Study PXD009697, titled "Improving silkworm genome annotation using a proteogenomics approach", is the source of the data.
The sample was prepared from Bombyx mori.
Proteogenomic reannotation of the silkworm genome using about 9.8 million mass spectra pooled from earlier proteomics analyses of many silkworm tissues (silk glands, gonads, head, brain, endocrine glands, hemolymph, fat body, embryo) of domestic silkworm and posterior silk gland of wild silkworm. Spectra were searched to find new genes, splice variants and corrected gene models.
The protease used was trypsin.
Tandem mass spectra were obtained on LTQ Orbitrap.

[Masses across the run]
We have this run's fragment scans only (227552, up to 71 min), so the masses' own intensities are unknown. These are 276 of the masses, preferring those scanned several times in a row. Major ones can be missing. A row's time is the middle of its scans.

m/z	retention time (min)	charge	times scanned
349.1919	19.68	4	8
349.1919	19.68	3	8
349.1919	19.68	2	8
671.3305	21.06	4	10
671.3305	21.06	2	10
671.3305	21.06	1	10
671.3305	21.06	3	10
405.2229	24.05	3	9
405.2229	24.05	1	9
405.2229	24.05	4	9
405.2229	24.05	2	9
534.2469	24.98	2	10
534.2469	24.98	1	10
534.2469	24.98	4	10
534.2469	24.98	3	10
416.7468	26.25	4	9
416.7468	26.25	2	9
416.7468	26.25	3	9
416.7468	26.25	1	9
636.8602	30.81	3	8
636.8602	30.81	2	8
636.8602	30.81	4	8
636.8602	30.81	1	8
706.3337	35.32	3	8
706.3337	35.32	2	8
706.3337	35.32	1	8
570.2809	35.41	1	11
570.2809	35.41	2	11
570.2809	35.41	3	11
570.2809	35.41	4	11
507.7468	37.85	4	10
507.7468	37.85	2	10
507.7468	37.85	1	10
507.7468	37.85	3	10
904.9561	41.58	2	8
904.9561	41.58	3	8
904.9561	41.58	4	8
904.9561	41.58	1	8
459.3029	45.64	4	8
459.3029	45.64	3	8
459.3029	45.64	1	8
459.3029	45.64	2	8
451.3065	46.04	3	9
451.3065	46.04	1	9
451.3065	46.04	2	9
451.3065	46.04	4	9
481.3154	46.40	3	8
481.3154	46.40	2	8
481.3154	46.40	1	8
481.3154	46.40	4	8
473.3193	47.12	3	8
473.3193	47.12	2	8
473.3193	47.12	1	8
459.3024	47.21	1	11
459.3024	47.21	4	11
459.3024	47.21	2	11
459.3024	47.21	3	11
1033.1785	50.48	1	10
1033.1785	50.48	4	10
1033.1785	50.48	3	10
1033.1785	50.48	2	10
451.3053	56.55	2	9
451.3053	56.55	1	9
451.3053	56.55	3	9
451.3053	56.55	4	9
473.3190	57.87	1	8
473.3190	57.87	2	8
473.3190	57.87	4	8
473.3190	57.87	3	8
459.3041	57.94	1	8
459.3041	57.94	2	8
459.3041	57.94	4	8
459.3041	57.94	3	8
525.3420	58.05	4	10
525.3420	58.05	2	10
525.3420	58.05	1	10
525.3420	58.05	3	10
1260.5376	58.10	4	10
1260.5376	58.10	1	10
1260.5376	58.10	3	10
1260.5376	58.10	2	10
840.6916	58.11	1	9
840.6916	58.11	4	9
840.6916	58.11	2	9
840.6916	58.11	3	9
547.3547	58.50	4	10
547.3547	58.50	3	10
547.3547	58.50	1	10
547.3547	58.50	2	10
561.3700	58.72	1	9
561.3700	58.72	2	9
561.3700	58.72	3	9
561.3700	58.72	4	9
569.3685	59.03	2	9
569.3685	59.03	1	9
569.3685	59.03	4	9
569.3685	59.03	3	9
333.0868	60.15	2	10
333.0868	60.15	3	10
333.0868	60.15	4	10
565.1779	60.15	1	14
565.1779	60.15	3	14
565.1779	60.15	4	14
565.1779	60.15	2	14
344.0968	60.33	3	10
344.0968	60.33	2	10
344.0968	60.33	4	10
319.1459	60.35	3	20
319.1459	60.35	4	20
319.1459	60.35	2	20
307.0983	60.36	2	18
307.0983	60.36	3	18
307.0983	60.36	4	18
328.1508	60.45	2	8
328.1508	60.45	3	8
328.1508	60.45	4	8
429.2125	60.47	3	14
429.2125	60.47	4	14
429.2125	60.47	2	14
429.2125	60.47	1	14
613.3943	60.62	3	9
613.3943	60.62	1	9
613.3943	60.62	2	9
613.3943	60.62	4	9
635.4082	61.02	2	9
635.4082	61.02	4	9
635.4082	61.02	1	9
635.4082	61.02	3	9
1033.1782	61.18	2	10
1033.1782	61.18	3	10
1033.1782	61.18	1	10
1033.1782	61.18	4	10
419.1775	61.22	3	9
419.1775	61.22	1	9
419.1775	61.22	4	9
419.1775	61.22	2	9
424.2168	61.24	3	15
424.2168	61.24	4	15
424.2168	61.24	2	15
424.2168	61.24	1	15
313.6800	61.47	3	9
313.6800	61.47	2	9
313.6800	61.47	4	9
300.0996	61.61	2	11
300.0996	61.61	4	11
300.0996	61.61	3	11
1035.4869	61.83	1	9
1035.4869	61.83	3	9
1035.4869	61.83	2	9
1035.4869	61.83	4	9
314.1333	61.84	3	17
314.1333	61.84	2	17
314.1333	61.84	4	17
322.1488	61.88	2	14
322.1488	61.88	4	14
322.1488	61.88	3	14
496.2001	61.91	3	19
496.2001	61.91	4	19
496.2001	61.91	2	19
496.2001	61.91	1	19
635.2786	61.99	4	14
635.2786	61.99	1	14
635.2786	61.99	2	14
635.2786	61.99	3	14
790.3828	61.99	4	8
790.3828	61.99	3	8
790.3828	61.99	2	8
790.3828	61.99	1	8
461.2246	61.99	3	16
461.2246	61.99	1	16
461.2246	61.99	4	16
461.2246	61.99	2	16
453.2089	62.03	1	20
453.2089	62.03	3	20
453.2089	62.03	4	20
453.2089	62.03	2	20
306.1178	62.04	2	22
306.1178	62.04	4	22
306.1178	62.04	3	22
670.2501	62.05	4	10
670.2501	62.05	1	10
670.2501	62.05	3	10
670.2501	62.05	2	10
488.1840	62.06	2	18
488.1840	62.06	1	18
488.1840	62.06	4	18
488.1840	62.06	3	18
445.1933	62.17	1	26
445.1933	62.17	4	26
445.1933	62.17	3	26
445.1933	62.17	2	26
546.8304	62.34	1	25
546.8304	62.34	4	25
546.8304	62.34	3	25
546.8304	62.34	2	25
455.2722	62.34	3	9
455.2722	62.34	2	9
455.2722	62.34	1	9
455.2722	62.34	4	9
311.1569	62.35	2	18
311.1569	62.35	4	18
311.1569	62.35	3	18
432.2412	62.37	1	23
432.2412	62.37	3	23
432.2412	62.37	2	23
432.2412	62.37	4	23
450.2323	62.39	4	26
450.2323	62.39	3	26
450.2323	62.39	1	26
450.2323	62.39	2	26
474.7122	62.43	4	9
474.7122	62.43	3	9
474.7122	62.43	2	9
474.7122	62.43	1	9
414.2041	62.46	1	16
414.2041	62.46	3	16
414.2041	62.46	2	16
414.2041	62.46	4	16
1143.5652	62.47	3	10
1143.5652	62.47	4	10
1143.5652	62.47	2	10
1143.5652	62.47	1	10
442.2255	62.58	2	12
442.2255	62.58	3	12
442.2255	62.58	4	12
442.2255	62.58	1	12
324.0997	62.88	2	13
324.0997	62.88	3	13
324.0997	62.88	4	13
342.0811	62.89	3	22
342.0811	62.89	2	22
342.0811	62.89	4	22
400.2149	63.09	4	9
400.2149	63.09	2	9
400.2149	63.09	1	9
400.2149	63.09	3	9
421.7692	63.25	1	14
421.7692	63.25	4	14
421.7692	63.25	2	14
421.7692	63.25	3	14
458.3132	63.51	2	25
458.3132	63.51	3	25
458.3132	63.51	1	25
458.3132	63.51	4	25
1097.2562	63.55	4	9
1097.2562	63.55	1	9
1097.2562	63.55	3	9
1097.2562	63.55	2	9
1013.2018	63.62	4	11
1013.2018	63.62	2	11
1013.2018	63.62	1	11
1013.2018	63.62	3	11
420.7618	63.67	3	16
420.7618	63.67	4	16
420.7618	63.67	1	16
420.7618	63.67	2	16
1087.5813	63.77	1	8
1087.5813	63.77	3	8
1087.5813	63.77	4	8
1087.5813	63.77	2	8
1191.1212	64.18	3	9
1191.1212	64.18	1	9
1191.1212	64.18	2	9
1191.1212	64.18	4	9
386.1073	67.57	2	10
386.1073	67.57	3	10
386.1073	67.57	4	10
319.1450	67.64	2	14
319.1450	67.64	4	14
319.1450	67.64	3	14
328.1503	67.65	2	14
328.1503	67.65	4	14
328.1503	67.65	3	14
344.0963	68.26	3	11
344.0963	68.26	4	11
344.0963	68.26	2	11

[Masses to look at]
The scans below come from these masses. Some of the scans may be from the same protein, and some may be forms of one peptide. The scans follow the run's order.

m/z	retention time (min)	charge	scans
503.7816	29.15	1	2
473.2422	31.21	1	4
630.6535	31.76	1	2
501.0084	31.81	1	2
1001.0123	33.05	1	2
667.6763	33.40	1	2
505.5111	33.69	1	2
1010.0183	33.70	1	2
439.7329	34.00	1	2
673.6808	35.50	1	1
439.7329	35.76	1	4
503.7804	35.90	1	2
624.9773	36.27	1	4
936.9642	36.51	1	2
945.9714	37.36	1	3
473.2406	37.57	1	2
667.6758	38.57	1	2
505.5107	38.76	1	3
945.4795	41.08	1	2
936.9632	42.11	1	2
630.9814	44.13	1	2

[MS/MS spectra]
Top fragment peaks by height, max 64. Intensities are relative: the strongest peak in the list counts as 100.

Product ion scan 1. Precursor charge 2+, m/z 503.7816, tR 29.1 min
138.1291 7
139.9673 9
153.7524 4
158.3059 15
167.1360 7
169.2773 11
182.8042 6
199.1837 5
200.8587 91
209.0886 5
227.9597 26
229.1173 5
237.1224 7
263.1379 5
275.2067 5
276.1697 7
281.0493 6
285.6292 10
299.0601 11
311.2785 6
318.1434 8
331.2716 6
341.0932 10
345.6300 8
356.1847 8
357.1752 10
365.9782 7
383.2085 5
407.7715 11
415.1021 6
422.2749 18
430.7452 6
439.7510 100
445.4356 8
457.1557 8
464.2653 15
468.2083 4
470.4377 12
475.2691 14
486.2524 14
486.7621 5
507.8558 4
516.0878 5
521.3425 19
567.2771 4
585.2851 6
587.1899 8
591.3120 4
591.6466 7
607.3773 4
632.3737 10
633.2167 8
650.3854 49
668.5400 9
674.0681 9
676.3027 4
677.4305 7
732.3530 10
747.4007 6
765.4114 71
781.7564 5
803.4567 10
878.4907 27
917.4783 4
Proposed sequence: GALDEVFKK
Probability correct: 0.99
Protein: 27 kDa glycoprotein (Q8T113)
What each peak is: {"LD internal": 229.12, "y2": 275.21, "FK internal": 276.17, "b4": 357.18, "y6++": 383.21, "y3": 422.27, "y7-H2O++": 430.75, "y7++": 439.75, "b5-H2O": 468.21, "y8++": 475.27, "y4": 521.34, "b6-H2O": 567.28, "b6": 585.29, "y5-H2O": 632.37, "y5": 650.39, "b7": 732.35, "y6-H2O": 747.40, "y6": 765.41, "y7": 878.49}

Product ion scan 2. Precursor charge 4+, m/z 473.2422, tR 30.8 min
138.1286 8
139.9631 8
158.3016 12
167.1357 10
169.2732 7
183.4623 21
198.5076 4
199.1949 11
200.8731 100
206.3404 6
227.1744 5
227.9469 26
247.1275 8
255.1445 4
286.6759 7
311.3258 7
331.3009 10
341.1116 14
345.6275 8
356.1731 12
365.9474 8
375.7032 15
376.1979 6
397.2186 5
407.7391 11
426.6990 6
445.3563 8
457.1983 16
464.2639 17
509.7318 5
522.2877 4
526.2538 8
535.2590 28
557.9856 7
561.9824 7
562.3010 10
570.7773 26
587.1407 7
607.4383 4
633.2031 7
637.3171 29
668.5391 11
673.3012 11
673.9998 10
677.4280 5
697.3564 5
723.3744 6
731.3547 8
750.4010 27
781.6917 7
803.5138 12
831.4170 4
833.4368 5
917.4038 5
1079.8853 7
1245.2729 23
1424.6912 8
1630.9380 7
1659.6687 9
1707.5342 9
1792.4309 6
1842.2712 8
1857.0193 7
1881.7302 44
Proposed sequence: TEIEEAKPNGALDEVFK
Probability correct: 0.90
Protein: 27 kDa glycoprotein (Q8T113)
What each peak is: {"y6++": 375.70, "y4": 522.29, "b10-H2O++": 526.25, "b10++": 535.26, "b11++": 570.78, "y5": 637.32, "b6": 673.30, "y6": 750.40}

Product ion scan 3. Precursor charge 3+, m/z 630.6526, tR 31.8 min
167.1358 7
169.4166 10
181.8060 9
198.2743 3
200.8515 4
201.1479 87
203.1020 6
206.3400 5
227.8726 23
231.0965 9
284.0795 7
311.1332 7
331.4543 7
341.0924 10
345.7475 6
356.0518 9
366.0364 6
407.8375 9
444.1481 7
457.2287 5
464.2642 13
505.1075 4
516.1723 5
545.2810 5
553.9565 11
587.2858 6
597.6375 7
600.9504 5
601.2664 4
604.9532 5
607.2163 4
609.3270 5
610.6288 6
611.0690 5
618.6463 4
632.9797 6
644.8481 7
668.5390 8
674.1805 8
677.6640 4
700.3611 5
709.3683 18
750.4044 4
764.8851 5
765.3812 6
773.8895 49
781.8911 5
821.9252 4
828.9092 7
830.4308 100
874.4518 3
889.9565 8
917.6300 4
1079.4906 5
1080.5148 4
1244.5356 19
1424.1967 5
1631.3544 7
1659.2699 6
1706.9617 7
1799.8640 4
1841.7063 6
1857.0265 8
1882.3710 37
Proposed sequence: TEIEEAKPNGALDEVFK
Probability correct: 0.90
Protein: 27 kDa glycoprotein (Q8T113)
What each peak is: {"a2": 203.10, "b2": 231.10, "LDEV internal": 457.23, "y10++": 545.28, "y15+++": 553.96, "y11++": 609.33, "y12++": 644.85, "y13-H2O++": 700.36, "y13++": 709.37, "y6": 750.40, "y14-H2O++": 764.89, "y14-NH3++": 765.38, "y14++": 773.89, "y15-NH3++": 821.93, "y15++": 830.43}

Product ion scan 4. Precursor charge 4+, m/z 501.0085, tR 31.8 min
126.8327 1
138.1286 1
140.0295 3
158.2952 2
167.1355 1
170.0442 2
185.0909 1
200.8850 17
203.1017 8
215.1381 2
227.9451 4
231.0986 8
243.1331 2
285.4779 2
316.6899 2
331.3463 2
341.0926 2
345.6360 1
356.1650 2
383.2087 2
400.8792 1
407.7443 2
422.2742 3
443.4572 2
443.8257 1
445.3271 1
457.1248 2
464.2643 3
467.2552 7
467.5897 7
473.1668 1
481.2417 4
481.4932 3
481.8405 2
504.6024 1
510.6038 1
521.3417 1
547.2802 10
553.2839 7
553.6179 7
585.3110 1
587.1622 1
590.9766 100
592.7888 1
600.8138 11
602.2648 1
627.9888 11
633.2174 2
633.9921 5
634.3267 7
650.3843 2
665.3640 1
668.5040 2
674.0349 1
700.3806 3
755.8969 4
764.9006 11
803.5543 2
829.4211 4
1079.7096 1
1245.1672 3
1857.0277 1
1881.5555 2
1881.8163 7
Compared with scan 3, this peptide measures about 111.07 Da heavier. Shared peaks include scan 3's b2. Moved by the same mass, divided by the ion's charge: scan 3's y10++ to 600.81 (y11++ here), y12++ to 700.38 (y13++ here), y13++ to 764.90 (y14++ here), y14++ to 829.42 (y15++ here), y15+++ to 590.98 (y16+++ here).
Proposed sequence: TEIEEAKPN(-17.03)GALDEVFKK
Probability correct: 0.70
Protein: 27 kDa glycoprotein (Q8T113), if the peptide is right
What each peak is: {"a2": 203.10, "EI-CO internal": 215.14, "b2": 231.10, "EI internal": 243.13, "y5-H2O++": 316.69, "y6++": 383.21, "y11+++": 400.88, "y3": 422.27, "y13+++": 467.26, "y13+++ isotope": 467.59, "y4": 521.34, "y15+++": 553.28, "y15+++ isotope": 553.62, "y16+++": 590.98, "y11++": 600.81, "b5": 602.26, "y17+++": 633.99, "y17+++ isotope": 634.33, "y5": 650.38, "y13++": 700.38, "y14-H2O++": 755.90, "y14++": 764.90, "y15++": 829.42}

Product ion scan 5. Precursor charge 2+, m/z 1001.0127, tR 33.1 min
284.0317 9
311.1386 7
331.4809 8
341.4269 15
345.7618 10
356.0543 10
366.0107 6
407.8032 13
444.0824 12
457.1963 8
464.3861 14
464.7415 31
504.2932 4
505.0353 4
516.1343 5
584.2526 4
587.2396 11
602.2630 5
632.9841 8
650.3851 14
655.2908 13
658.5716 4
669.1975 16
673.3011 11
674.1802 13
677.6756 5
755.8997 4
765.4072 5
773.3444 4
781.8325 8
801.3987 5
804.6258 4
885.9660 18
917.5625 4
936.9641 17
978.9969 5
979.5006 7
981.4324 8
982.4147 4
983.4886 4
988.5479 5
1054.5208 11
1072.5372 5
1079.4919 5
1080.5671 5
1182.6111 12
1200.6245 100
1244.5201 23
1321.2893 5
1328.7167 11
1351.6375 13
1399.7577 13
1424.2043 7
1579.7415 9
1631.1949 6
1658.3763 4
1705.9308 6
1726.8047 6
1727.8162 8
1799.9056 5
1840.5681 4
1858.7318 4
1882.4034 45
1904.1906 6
Proposed sequence: TEIEEAKPN(-17.03)GALDEVFKK
Probability correct: 0.35
Protein: 27 kDa glycoprotein (Q8T113), if the peptide is right
What each peak is: {"b5-H2O": 584.25, "b5": 602.26, "y5": 650.39, "b6-H2O": 655.29, "b6": 673.30, "y14-H2O++": 755.90, "y6": 765.41, "b7": 801.40, "y16++": 885.97, "y9-H2O": 988.55, "y11-H2O": 1182.61, "y11": 1200.62, "y12": 1328.72, "b13": 1351.64, "y13": 1399.76, "b15": 1579.74, "b16": 1726.80, "b16 isotope": 1727.82}

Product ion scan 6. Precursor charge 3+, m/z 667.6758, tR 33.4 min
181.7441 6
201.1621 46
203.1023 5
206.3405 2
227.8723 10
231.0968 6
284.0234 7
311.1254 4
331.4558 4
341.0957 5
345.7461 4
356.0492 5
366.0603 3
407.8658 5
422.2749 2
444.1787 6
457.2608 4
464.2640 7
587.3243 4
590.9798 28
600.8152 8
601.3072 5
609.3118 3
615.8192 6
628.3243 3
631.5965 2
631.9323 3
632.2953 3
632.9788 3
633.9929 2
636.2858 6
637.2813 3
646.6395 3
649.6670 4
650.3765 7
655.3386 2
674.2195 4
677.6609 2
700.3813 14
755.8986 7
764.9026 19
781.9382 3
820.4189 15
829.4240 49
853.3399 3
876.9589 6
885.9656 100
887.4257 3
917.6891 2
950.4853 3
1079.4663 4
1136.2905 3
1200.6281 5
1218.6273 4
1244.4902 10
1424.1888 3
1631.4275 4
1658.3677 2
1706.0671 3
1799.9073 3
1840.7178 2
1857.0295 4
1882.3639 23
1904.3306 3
Proposed sequence: TEIEEAKPN(-17.03)GALDEVFKK
Probability correct: 0.35
Protein: 27 kDa glycoprotein (Q8T113), if the peptide is right
What each peak is: {"a2": 203.10, "b2": 231.10, "y3": 422.27, "y16+++": 590.98, "y11++": 600.82, "y17+++": 633.99, "y13++": 700.38, "y14-H2O++": 755.90, "y14++": 764.90, "y15-H2O++": 820.42, "y15++": 829.42, "y16-H2O++": 876.96, "y16++": 885.97, "y17++": 950.49, "y11": 1200.63}

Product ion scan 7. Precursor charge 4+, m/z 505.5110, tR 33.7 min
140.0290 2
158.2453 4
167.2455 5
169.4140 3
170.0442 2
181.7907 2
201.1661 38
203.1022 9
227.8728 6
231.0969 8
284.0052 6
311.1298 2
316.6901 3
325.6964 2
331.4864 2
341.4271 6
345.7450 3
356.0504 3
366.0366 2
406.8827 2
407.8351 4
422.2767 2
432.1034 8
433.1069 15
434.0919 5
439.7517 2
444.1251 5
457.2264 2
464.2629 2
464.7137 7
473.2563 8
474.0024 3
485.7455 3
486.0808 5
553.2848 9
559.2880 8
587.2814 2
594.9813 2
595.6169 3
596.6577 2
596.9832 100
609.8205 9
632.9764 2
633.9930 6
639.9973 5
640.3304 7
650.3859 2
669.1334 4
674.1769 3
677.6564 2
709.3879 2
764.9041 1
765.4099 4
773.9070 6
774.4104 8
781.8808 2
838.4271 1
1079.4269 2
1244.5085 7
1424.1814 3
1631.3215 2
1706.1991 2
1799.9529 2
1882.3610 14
Compared with scan 3, this peptide measures about 129.08 Da heavier. Recurring here: scan 3's b2. Moved by the same mass, divided by the ion's charge: that scan's y10++ to 609.82 (y11++ here), y12++ to 709.39 (y13++ here), y13++ to 773.91 (y14++ here), y14++ to 838.43 (y15++ here), y15+++ to 596.98 (y16+++ here).
Proposed sequence: TEIEEAKPN(+0.98)GALDEVFKK
Probability correct: 0.90
Protein: 27 kDa glycoprotein (Q8T113)
What each peak is: {"a2": 203.10, "b2": 231.10, "y5-H2O++": 316.69, "y5++": 325.70, "y11+++": 406.88, "y3": 422.28, "y7++": 439.75, "LDEV internal": 457.23, "y13+++": 473.26, "y15+++": 559.29, "y16+++": 596.98, "y11++": 609.82, "y17+++": 640.00, "y17+++ isotope": 640.33, "y5": 650.39, "y13++": 709.39, "y14-H2O++": 764.90, "y6": 765.41, "y14++": 773.91, "y14++ isotope": 774.41, "y15++": 838.43}

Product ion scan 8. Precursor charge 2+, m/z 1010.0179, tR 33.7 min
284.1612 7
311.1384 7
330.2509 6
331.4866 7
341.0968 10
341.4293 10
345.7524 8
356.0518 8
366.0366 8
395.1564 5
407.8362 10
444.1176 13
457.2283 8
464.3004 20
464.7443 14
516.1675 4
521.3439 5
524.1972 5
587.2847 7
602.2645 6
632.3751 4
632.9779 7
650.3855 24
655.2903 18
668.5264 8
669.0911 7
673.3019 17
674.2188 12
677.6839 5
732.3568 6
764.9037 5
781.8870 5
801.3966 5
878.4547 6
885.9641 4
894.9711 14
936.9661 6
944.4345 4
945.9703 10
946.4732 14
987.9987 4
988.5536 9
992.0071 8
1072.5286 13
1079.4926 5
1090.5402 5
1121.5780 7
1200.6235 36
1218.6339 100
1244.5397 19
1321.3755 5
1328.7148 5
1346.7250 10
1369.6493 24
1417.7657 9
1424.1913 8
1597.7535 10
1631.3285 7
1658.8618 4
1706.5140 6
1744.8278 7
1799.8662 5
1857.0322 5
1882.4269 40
Compared with scan 1, the neutral mass is about 1012.47 Da heavier. Recurring here: that scan's y4 and y5. Shifted by that mass: that scan's b4 to 1369.65 (b13 here), b6 to 1597.75 (b15 here), b7 to 1744.83 (b16 here).
Proposed sequence: TEIEEAKPN(+0.98)GALDEVFKK
Probability correct: 0.85
Protein: 27 kDa glycoprotein (Q8T113)
What each peak is: {"LDEV internal": 457.23, "y4": 521.34, "b5": 602.26, "y5-H2O": 632.38, "y5": 650.39, "b6-H2O": 655.29, "b6": 673.30, "y14-H2O++": 764.90, "b7": 801.40, "y16-H2O++": 885.96, "y16++": 894.97, "b17++": 936.97, "y10": 1121.58, "y11-H2O": 1200.62, "y11": 1218.63, "y12-H2O": 1328.71, "y12": 1346.73, "b13": 1369.65, "y13": 1417.77, "b15": 1597.75, "b16": 1744.83}

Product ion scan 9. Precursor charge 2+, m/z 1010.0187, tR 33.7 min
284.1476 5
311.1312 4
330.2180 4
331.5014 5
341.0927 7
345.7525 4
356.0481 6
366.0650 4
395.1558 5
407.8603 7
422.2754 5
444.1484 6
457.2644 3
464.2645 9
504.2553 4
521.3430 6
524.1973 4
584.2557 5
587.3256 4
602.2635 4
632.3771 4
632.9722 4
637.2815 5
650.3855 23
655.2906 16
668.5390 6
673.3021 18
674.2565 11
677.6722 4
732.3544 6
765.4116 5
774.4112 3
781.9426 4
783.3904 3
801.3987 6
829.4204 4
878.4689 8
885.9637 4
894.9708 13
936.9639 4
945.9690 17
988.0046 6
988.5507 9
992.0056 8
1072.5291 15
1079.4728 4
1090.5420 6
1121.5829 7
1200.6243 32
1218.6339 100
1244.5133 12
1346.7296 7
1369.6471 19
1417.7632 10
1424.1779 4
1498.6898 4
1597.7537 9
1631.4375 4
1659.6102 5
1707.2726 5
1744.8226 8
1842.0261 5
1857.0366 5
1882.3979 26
The same precursor as scan 8 and at about the same time. Recurring here: that scan's b17++, y4, y5, y10, y11, y12, y13 and y16++.
Proposed sequence: TEIEEAKPN(+0.98)GALDEVFKK
Probability correct: 0.90
Protein: 27 kDa glycoprotein (Q8T113)
What each peak is: {"y3": 422.28, "y4": 521.34, "b5-H2O": 584.26, "b5": 602.26, "y5-H2O": 632.38, "y5": 650.39, "b6-H2O": 655.29, "b6": 673.30, "y6": 765.41, "b7-H2O": 783.39, "b7": 801.40, "y15-H2O++": 829.42, "y16-H2O++": 885.96, "y16++": 894.97, "b17++": 936.96, "y9-H2O": 988.55, "y10": 1121.58, "y11-H2O": 1200.62, "y11": 1218.63, "y12": 1346.73, "b13": 1369.65, "y13": 1417.76, "b14": 1498.69, "b15": 1597.75, "b16": 1744.82}

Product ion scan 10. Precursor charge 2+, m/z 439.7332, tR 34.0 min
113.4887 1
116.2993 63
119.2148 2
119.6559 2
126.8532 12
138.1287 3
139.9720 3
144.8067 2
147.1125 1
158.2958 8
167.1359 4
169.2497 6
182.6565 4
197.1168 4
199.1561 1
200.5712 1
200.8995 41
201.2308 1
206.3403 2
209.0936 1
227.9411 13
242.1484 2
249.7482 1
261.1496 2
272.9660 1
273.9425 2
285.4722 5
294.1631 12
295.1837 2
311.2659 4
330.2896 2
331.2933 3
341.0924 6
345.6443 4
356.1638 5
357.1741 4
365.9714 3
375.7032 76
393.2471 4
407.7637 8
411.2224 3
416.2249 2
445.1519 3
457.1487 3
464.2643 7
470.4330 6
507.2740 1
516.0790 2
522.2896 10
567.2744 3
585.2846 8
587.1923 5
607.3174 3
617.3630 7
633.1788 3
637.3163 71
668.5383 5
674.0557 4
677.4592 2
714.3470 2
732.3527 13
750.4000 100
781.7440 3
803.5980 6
Compared with scan 1, the neutral mass is about 128.10 Da lighter. Recurring here: that scan's b4, b6 and b7. Moved by the same mass: scan 1's y2 to 147.11 (y1 here), y4 to 393.25 (y3 here), y5 to 522.29 (y4 here), y6 to 637.32 (y5 here), y7 to 750.40 (y6 here).
Proposed sequence: GALDEVFK
Probability correct: 0.99
Protein: 27 kDa glycoprotein (Q8T113)
What each peak is: {"y1": 147.11, "b3": 242.15, "b4": 357.17, "y6++": 375.70, "y3": 393.25, "y7++": 411.22, "y4": 522.29, "b6-H2O": 567.27, "b6": 585.28, "y5": 637.32, "b7-H2O": 714.35, "b7": 732.35, "y6": 750.40}

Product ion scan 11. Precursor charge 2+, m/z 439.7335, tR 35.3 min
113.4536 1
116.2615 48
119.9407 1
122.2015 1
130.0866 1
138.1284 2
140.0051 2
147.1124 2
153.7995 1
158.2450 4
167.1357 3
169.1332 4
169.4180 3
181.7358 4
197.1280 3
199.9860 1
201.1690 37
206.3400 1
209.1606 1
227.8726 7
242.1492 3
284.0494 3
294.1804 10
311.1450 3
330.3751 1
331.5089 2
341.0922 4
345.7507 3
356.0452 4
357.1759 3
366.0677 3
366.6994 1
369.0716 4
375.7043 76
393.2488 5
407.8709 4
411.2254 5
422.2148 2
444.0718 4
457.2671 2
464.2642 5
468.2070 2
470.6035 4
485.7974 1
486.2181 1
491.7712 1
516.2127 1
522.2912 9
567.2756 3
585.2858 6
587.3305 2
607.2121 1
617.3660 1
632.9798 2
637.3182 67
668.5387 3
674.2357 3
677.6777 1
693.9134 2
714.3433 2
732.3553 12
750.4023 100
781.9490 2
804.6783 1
The same precursor as scan 10. The peaks in common include scan 10's b7, y1, y3, y4, y5, y6, y6++ and y7++.
Proposed sequence: GALDEVFK
Probability correct: 0.99
Protein: 27 kDa glycoprotein (Q8T113)
What each peak is: {"y1-NH3": 130.09, "y1": 147.11, "b3": 242.15, "y2": 294.18, "b4": 357.18, "y6-H2O++": 366.70, "y6++": 375.70, "y3": 393.25, "y7++": 411.23, "b5-H2O": 468.21, "b5": 486.22, "y4": 522.29, "b6-H2O": 567.28, "b6": 585.29, "y5": 637.32, "b7-H2O": 714.34, "b7": 732.36, "y6": 750.40}

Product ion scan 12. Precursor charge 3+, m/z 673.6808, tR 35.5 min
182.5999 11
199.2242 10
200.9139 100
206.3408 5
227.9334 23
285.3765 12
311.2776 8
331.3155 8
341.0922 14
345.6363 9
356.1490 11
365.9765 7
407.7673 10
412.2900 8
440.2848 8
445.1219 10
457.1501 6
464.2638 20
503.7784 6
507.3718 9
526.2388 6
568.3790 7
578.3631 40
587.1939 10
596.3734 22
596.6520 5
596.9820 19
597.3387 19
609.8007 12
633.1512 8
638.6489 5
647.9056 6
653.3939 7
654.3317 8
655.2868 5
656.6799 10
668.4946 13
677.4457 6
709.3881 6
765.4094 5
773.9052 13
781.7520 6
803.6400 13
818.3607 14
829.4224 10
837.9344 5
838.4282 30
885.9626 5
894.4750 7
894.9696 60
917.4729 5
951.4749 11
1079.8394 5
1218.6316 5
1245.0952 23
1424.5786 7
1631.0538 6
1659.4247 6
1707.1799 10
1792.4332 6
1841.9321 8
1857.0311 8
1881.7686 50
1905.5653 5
The same neutral mass as scan 9, in a different charge state, but 2 min later. The peaks in common include scan 9's y6, y11 and y16++.
Proposed sequence: TEIEEAKPN(+0.98)GALDEVFKK
Probability correct: 0.85
Protein: 27 kDa glycoprotein (Q8T113)
What each peak is: {"y9++": 503.78, "y16+++": 596.98, "b6-H2O": 655.29, "y13++": 709.39, "y6": 765.41, "y14++": 773.91, "y15-H2O++": 829.42, "y15++": 838.43, "y16-H2O++": 885.96, "y16++": 894.97, "y11": 1218.63}

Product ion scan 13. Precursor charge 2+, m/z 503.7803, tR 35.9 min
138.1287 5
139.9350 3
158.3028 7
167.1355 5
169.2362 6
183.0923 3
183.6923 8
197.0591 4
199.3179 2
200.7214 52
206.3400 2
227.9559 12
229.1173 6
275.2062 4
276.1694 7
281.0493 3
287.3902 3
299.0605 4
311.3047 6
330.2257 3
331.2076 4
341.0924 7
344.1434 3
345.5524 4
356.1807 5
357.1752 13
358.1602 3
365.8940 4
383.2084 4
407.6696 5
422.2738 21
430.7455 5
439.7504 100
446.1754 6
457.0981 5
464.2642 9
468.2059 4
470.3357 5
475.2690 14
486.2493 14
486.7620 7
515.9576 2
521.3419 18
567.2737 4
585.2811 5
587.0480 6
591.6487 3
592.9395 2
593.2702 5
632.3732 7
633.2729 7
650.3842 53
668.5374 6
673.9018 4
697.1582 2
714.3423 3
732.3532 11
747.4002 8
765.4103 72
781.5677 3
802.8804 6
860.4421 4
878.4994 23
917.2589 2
Same precursor as scan 1, but 7 min later. Recurring here: scan 1's y3, y4, y5, y6, y6++, y7, y7++ and y8++.
Proposed sequence: GALDEVFKK
Probability correct: 0.99
Protein: 27 kDa glycoprotein (Q8T113)
What each peak is: {"LD internal": 229.12, "y2": 275.21, "FK internal": 276.17, "DEV internal": 344.14, "b4": 357.18, "LDE internal": 358.16, "y6++": 383.21, "y3": 422.27, "y7-H2O++": 430.75, "y7++": 439.75, "b5-H2O": 468.21, "y8++": 475.27, "y4": 521.34, "b6-H2O": 567.27, "b6": 585.28, "y5-H2O": 632.37, "y5": 650.38, "b7-H2O": 714.34, "b7": 732.35, "y6-H2O": 747.40, "y6": 765.41, "b8": 860.44, "y7": 878.50}

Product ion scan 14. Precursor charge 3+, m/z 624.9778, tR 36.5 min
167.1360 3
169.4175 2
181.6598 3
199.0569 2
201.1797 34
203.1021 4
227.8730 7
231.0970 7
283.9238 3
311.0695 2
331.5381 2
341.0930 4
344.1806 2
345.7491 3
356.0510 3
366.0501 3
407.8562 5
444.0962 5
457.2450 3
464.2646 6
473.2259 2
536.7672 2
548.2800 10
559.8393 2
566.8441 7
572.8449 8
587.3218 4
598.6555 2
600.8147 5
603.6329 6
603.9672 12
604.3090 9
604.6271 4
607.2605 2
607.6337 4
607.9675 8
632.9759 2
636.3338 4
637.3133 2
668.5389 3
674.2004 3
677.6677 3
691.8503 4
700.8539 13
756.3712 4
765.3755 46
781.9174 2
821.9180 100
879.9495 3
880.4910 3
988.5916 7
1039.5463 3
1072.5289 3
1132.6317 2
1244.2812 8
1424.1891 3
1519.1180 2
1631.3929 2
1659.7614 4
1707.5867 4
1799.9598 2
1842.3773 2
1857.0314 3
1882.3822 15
Proposed sequence: TEIEEAKPN(-17.03)GALDEVFK
Probability correct: 0.35
Protein: 27 kDa glycoprotein (Q8T113), if the peptide is right
What each peak is: {"a2": 203.10, "b2": 231.10, "b3": 344.18, "b4": 473.23, "y10++": 536.77, "y15+++": 548.28, "y11++": 600.81, "y12++": 636.33, "y5": 637.31, "y13-H2O++": 691.85, "y13++": 700.85, "y14-H2O++": 756.37, "y14++": 765.38, "y15++": 821.92, "y10": 1072.53}

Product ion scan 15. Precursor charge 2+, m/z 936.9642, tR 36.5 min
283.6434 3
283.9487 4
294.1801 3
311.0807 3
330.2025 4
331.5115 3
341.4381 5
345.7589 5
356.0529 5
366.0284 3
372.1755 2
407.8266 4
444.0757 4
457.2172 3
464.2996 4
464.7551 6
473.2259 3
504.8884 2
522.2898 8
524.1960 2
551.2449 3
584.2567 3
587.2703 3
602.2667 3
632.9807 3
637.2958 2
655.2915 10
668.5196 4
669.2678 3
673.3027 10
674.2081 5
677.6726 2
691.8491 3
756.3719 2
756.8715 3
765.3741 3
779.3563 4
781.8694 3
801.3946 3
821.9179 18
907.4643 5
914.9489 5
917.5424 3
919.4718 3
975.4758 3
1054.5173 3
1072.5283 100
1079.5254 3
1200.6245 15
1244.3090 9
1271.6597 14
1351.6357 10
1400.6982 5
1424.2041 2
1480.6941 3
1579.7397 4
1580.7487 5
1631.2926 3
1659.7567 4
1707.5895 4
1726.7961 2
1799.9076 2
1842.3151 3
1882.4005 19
Against scan 11, the neutral mass is about 994.46 Da heavier. Recurring here: scan 11's y2 and y4. Shifted by that mass: scan 11's b4 to 1351.64 (b13 here), b5 to 1480.69 (b14 here), b6 to 1579.74 (b15 here), b7 to 1726.80 (b16 here).
Proposed sequence: TEIEEAKPN(-17.03)GALDEVFK
Probability correct: 0.70
Protein: 27 kDa glycoprotein (Q8T113), if the peptide is right
What each peak is: {"y2": 294.18, "EIE internal": 372.18, "b4": 473.23, "y4": 522.29, "PN(-17.03)GALD internal": 551.24, "b5-H2O": 584.26, "b5": 602.27, "b6-H2O": 655.29, "b6": 673.30, "y13-H2O++": 691.85, "y14-H2O++": 756.37, "y14-NH3++": 756.87, "y14++": 765.37, "b15-NH3++": 781.87, "b7": 801.39, "y15++": 821.92, "y9": 975.48, "y10-H2O": 1054.52, "y10": 1072.53, "y11": 1200.62, "y12": 1271.66, "b13": 1351.64, "y13": 1400.70, "b14": 1480.69, "b15": 1579.74, "b15 isotope": 1580.75, "b16": 1726.80}

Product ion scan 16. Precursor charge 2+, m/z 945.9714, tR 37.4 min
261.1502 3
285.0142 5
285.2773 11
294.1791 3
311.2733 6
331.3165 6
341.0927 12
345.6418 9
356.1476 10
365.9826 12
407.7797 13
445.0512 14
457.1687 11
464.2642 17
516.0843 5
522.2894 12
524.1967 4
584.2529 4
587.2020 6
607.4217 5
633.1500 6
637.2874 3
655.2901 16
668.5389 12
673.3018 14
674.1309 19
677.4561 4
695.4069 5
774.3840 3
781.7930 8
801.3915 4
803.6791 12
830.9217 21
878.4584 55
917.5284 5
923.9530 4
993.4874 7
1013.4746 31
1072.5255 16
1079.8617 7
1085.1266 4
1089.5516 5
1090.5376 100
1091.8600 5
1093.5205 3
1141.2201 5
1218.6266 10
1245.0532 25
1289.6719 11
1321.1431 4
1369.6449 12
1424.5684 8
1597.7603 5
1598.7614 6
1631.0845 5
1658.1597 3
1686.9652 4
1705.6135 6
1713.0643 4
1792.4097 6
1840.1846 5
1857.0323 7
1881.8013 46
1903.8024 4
Against scan 12, this peptide measures about 128.09 Da lighter. Shifted by that mass, divided by the ion's charge: that scan's y11 to 1090.54 (y10 here), y15++ to 774.38 (y14++ here), y16++ to 830.92 (y15++ here).
Proposed sequence: TEIEEAKPN(+0.98)GALDEVFK
Probability correct: 0.99
Protein: 27 kDa glycoprotein (Q8T113)
What each peak is: {"y2": 294.18, "y4": 522.29, "b5-H2O": 584.25, "b6-H2O": 655.29, "b6": 673.30, "y14++": 774.38, "b7": 801.39, "y15++": 830.92, "y8": 878.46, "y9": 993.49, "b9": 1013.47, "y10-H2O": 1072.53, "y10": 1090.54, "y11": 1218.63, "y12": 1289.67, "b13": 1369.64, "b15": 1597.76, "b15 isotope": 1598.76}

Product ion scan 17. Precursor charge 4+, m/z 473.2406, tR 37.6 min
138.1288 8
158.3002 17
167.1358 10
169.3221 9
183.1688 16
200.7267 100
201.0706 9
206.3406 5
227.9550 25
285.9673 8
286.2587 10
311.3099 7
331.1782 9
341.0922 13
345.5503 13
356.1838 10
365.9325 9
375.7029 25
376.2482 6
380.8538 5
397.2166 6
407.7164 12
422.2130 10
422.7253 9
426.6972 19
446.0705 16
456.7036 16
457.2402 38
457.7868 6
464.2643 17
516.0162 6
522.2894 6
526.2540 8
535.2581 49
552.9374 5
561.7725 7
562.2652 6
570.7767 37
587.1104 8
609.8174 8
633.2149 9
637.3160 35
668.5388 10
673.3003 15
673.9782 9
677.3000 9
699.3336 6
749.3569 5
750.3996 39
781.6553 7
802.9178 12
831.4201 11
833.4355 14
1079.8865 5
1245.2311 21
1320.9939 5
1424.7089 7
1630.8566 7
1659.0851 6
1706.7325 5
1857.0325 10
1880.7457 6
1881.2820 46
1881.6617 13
The same precursor as scan 2, but 7 min later. Shared peaks include scan 2's b6, b10++, b11++, y4, y5, y6 and y6++.
Proposed sequence: TEIEEAKPNGALDEVFK
Probability correct: 0.90
Protein: 27 kDa glycoprotein (Q8T113)
What each peak is: {"y6++": 375.70, "KPNG internal": 397.22, "y4": 522.29, "b10-H2O++": 526.25, "b10++": 535.26, "b11-H2O++": 561.77, "b11-NH3++": 562.27, "b11++": 570.78, "y5": 637.32, "b6": 673.30, "b14++": 749.36, "y6": 750.40}

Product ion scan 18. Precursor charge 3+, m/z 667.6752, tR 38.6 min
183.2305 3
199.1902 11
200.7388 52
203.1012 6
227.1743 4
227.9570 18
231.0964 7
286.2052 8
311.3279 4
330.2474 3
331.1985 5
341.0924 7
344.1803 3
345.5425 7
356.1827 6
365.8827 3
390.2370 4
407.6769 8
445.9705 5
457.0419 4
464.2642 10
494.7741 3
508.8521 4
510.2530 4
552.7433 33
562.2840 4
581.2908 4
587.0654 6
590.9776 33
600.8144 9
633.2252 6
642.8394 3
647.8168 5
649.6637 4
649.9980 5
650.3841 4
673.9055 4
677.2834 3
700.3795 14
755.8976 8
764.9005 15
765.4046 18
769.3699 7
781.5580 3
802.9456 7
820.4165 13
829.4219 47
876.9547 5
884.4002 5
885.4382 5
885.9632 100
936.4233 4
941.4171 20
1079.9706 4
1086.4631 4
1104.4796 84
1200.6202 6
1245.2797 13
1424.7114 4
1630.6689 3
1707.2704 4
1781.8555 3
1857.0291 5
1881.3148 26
Proposed sequence: TEIEEAKPN(-17.03)GALDEVFKK
Probability correct: 0.35
Protein: 27 kDa glycoprotein (Q8T113), if the peptide is right
What each peak is: {"a2": 203.10, "b2": 231.10, "b3": 344.18, "y9-H2O++": 494.77, "y16+++": 590.98, "y11++": 600.81, "y5": 650.38, "y13++": 700.38, "y14-H2O++": 755.90, "y14++": 764.90, "y6": 765.40, "y15-H2O++": 820.42, "y15++": 829.42, "y16-H2O++": 876.95, "y16++": 885.96, "y11": 1200.62}

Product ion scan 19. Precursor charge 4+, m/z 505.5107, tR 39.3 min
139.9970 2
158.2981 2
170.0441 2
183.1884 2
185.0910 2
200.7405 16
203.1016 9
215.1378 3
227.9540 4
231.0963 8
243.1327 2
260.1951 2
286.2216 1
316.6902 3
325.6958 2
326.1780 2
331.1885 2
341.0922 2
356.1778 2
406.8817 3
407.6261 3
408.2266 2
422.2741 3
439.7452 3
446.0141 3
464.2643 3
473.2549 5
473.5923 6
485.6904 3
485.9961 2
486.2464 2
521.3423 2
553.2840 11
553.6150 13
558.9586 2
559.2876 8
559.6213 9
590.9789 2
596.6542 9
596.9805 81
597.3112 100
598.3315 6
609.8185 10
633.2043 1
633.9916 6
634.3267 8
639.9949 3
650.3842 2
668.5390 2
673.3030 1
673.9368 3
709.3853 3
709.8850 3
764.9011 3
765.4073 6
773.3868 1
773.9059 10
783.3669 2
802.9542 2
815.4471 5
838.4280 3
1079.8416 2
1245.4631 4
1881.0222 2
The same precursor as scan 7, but 6 min later. Shared peaks include scan 7's y11+++, y13++, y13+++, y14++, y15++, y15+++, y16+++ and y17+++.
Proposed sequence: TEIEEAKPN(+0.98)GALDEVFKK
Probability correct: 0.90
Protein: 27 kDa glycoprotein (Q8T113)
What each peak is: {"a2": 203.10, "b2": 231.10, "y5-H2O++": 316.69, "y5++": 325.70, "y11+++": 406.88, "y3": 422.27, "y13+++": 473.25, "y13+++ isotope": 473.59, "y4": 521.34, "y15+++": 559.29, "y15+++ isotope": 559.62, "y16+++": 596.98, "y16+++ isotope": 597.31, "y11++": 609.82, "y17+++": 639.99, "y5": 650.38, "b6": 673.30, "y13++": 709.39, "y13++ isotope": 709.89, "y14-H2O++": 764.90, "y6": 765.41, "y14++": 773.91, "y15++": 838.43}

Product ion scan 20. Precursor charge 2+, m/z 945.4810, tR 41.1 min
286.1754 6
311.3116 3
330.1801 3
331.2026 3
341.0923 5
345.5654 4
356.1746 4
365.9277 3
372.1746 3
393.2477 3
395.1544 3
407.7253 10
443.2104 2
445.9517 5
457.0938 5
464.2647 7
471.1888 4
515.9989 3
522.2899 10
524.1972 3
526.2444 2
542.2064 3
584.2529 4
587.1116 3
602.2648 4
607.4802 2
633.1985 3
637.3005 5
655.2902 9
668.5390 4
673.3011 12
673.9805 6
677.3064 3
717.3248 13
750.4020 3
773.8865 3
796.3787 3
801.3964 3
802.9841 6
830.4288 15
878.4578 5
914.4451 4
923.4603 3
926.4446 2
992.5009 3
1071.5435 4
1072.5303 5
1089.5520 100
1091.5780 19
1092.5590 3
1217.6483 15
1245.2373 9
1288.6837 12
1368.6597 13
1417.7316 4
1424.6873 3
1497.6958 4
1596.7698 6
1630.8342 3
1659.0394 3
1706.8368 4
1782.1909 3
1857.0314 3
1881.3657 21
The same neutral mass as scan 2, in a different charge state, but 10 min later. Recurring here: that scan's b6, y4 and y6.
Proposed sequence: TEIEEAKPNGALDEVFK
Probability correct: 0.99
Protein: 27 kDa glycoprotein (Q8T113)
What each peak is: {"EIE internal": 372.17, "y3": 393.25, "IEEA internal": 443.21, "y4": 522.29, "b5-H2O": 584.25, "b5": 602.26, "b6-H2O": 655.29, "b6": 673.30, "y6": 750.40, "y14++": 773.89, "b7": 801.40, "y15++": 830.43, "y8": 878.46, "y9": 992.50, "y10-H2O": 1071.54, "y10-NH3": 1072.53, "y10": 1089.55, "y11": 1217.65, "y12": 1288.68, "b13": 1368.66, "y13": 1417.73, "b14": 1497.70, "b15": 1596.77}

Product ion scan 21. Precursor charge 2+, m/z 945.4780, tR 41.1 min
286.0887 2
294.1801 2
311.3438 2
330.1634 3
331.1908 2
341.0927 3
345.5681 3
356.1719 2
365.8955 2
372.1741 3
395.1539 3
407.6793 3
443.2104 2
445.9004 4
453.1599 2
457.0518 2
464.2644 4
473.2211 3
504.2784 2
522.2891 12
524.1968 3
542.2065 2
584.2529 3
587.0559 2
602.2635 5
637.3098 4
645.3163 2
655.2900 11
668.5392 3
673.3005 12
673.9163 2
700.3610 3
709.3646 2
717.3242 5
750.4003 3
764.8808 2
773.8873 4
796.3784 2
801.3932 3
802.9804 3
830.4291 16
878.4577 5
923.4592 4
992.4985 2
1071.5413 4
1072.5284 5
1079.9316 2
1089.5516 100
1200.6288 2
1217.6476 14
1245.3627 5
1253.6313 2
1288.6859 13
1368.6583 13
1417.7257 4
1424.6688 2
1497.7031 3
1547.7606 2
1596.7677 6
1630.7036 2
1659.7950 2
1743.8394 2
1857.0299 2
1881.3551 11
Same neutral mass as scan 2, in a different charge state, but 10 min later. The peaks in common include that scan's b6, y4, y5 and y6.
Proposed sequence: TEIEEAKPNGALDEVFK
Probability correct: 0.99
Protein: 27 kDa glycoprotein (Q8T113)
What each peak is: {"y2": 294.18, "EIE internal": 372.17, "IEEA internal": 443.21, "b4": 473.22, "y4-H2O": 504.28, "y4": 522.29, "b5-H2O": 584.25, "b5": 602.26, "y5": 637.31, "b6-H2O": 655.29, "b6": 673.30, "y13-H2O++": 700.36, "y13++": 709.36, "y6": 750.40, "y14-H2O++": 764.88, "y14++": 773.89, "b7": 801.39, "y15++": 830.43, "y8": 878.46, "y9": 992.50, "y10-H2O": 1071.54, "y10-NH3": 1072.53, "y10": 1089.55, "y11-NH3": 1200.63, "y11": 1217.65, "b12": 1253.63, "y12": 1288.69, "b13": 1368.66, "y13": 1417.73, "b14": 1497.70, "b15": 1596.77, "b16": 1743.84}

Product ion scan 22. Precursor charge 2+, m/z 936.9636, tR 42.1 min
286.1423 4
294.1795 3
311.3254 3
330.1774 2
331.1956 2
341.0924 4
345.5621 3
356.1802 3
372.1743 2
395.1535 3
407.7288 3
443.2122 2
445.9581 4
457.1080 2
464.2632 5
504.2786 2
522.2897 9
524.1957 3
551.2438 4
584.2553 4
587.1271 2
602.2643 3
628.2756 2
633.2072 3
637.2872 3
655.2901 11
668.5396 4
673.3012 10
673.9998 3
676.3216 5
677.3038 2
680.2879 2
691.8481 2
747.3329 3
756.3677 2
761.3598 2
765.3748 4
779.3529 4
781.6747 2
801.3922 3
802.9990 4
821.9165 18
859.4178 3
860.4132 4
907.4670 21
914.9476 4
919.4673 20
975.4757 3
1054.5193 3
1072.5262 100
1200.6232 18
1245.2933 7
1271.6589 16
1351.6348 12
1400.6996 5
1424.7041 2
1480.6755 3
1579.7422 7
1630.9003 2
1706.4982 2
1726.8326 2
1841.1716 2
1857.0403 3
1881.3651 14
Relative to scan 21, the neutral mass is about 17.03 Da lighter. Recurring here: scan 21's b5, b6, b7, y2 and y4. Moved by the same mass: scan 21's b13 to 1351.63, b14 to 1480.68, b15 to 1579.74, y9 to 975.48, y10 to 1072.53.
Proposed sequence: TEIEEAKPN(-17.03)GALDEVFK
Probability correct: 0.70
Protein: 27 kDa glycoprotein (Q8T113), if the peptide is right
What each peak is: {"y2": 294.18, "EIE internal": 372.17, "IEEA internal": 443.21, "y4-H2O": 504.28, "y4": 522.29, "PN(-17.03)GALD internal": 551.24, "b5-H2O": 584.26, "b5": 602.26, "b6-H2O": 655.29, "b6": 673.30, "b13++": 676.32, "y13-H2O++": 691.85, "y14-H2O++": 756.37, "y14++": 765.37, "b7": 801.39, "y15++": 821.92, "y9": 975.48, "y10-H2O": 1054.52, "y10": 1072.53, "y11": 1200.62, "y12": 1271.66, "b13": 1351.63, "y13": 1400.70, "b14": 1480.68, "b15": 1579.74}

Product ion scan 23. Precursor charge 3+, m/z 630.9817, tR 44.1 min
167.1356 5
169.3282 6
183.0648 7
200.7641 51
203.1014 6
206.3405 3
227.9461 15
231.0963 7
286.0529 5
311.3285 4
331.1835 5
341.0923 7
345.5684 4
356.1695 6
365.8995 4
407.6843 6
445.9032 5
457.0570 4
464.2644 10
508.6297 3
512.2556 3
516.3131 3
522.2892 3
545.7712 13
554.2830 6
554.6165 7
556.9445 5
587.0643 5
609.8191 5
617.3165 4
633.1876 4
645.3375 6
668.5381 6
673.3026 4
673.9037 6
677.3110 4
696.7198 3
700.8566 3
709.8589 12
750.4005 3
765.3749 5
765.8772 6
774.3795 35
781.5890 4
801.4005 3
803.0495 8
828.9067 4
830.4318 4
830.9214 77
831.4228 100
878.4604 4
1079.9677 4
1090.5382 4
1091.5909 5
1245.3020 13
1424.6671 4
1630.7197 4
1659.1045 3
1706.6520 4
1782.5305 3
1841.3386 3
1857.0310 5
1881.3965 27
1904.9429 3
Same neutral mass as scan 16, in a different charge state, but 7 min later. The peaks in common include scan 16's b6, b7, y4, y8, y10, y14++ and y15++.
Proposed sequence: TEIEEAKPN(+0.98)GALDEVFK
Probability correct: 0.95
Protein: 27 kDa glycoprotein (Q8T113)
What each peak is: {"a2": 203.10, "b2": 231.10, "y4": 522.29, "y10++": 545.77, "y15+++": 554.28, "y15+++ isotope": 554.62, "y11++": 609.82, "y12++": 645.34, "b6": 673.30, "y13-H2O++": 700.86, "y13++": 709.86, "y6": 750.40, "y14-H2O++": 765.37, "y14-H2O++ isotope": 765.88, "y14++": 774.38, "b7": 801.40, "y15++": 830.92, "y15++ isotope": 831.42, "y8": 878.46, "y10": 1090.54}

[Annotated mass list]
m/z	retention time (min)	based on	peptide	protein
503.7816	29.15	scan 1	GALDEVFKK	27 kDa glycoprotein (Q8T113)
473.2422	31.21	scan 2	TEIEEAKPNGALDEVFK	27 kDa glycoprotein (Q8T113)
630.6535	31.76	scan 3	TEIEEAKPNGALDEVFK	27 kDa glycoprotein (Q8T113)
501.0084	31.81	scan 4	TEIEEAKPN(-17.03)GALDEVFKK (uncertain)	27 kDa glycoprotein (Q8T113), if the peptide is right
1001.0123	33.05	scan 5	TEIEEAKPN(-17.03)GALDEVFKK (only a guess)	27 kDa glycoprotein (Q8T113), if the peptide is right
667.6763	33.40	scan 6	TEIEEAKPN(-17.03)GALDEVFKK (only a guess)	27 kDa glycoprotein (Q8T113), if the peptide is right
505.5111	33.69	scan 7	TEIEEAKPN(+0.98)GALDEVFKK	27 kDa glycoprotein (Q8T113)
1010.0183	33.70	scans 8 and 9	TEIEEAKPN(+0.98)GALDEVFKK	27 kDa glycoprotein (Q8T113)
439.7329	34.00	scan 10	GALDEVFK	27 kDa glycoprotein (Q8T113)
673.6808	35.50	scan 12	TEIEEAKPN(+0.98)GALDEVFKK	27 kDa glycoprotein (Q8T113)
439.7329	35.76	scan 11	GALDEVFK	27 kDa glycoprotein (Q8T113)
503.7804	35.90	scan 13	GALDEVFKK	27 kDa glycoprotein (Q8T113)
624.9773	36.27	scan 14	TEIEEAKPN(-17.03)GALDEVFK (only a guess)	27 kDa glycoprotein (Q8T113), if the peptide is right
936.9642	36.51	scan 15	TEIEEAKPN(-17.03)GALDEVFK (uncertain)	27 kDa glycoprotein (Q8T113), if the peptide is right
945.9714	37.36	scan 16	TEIEEAKPN(+0.98)GALDEVFK	27 kDa glycoprotein (Q8T113)
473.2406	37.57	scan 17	TEIEEAKPNGALDEVFK	27 kDa glycoprotein (Q8T113)
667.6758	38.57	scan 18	TEIEEAKPN(-17.03)GALDEVFKK (only a guess)	27 kDa glycoprotein (Q8T113), if the peptide is right
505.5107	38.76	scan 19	TEIEEAKPN(+0.98)GALDEVFKK	27 kDa glycoprotein (Q8T113)
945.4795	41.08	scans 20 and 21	TEIEEAKPNGALDEVFK	27 kDa glycoprotein (Q8T113)
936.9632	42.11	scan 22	TEIEEAKPN(-17.03)GALDEVFK (uncertain)	27 kDa glycoprotein (Q8T113), if the peptide is right
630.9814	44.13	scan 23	TEIEEAKPN(+0.98)GALDEVFK	27 kDa glycoprotein (Q8T113)

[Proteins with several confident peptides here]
- Scans 1, 2, 3, 7, 8, 9, 10, 11, 12, 13, 16, 17, 19, 20, 21 and 23: 4 peptides of 27 kDa glycoprotein (Q8T113). These scans cover residues 65-82 of its 227 residues. Scans 4, 5, 6, 14, 15, 18 and 22 may belong here too.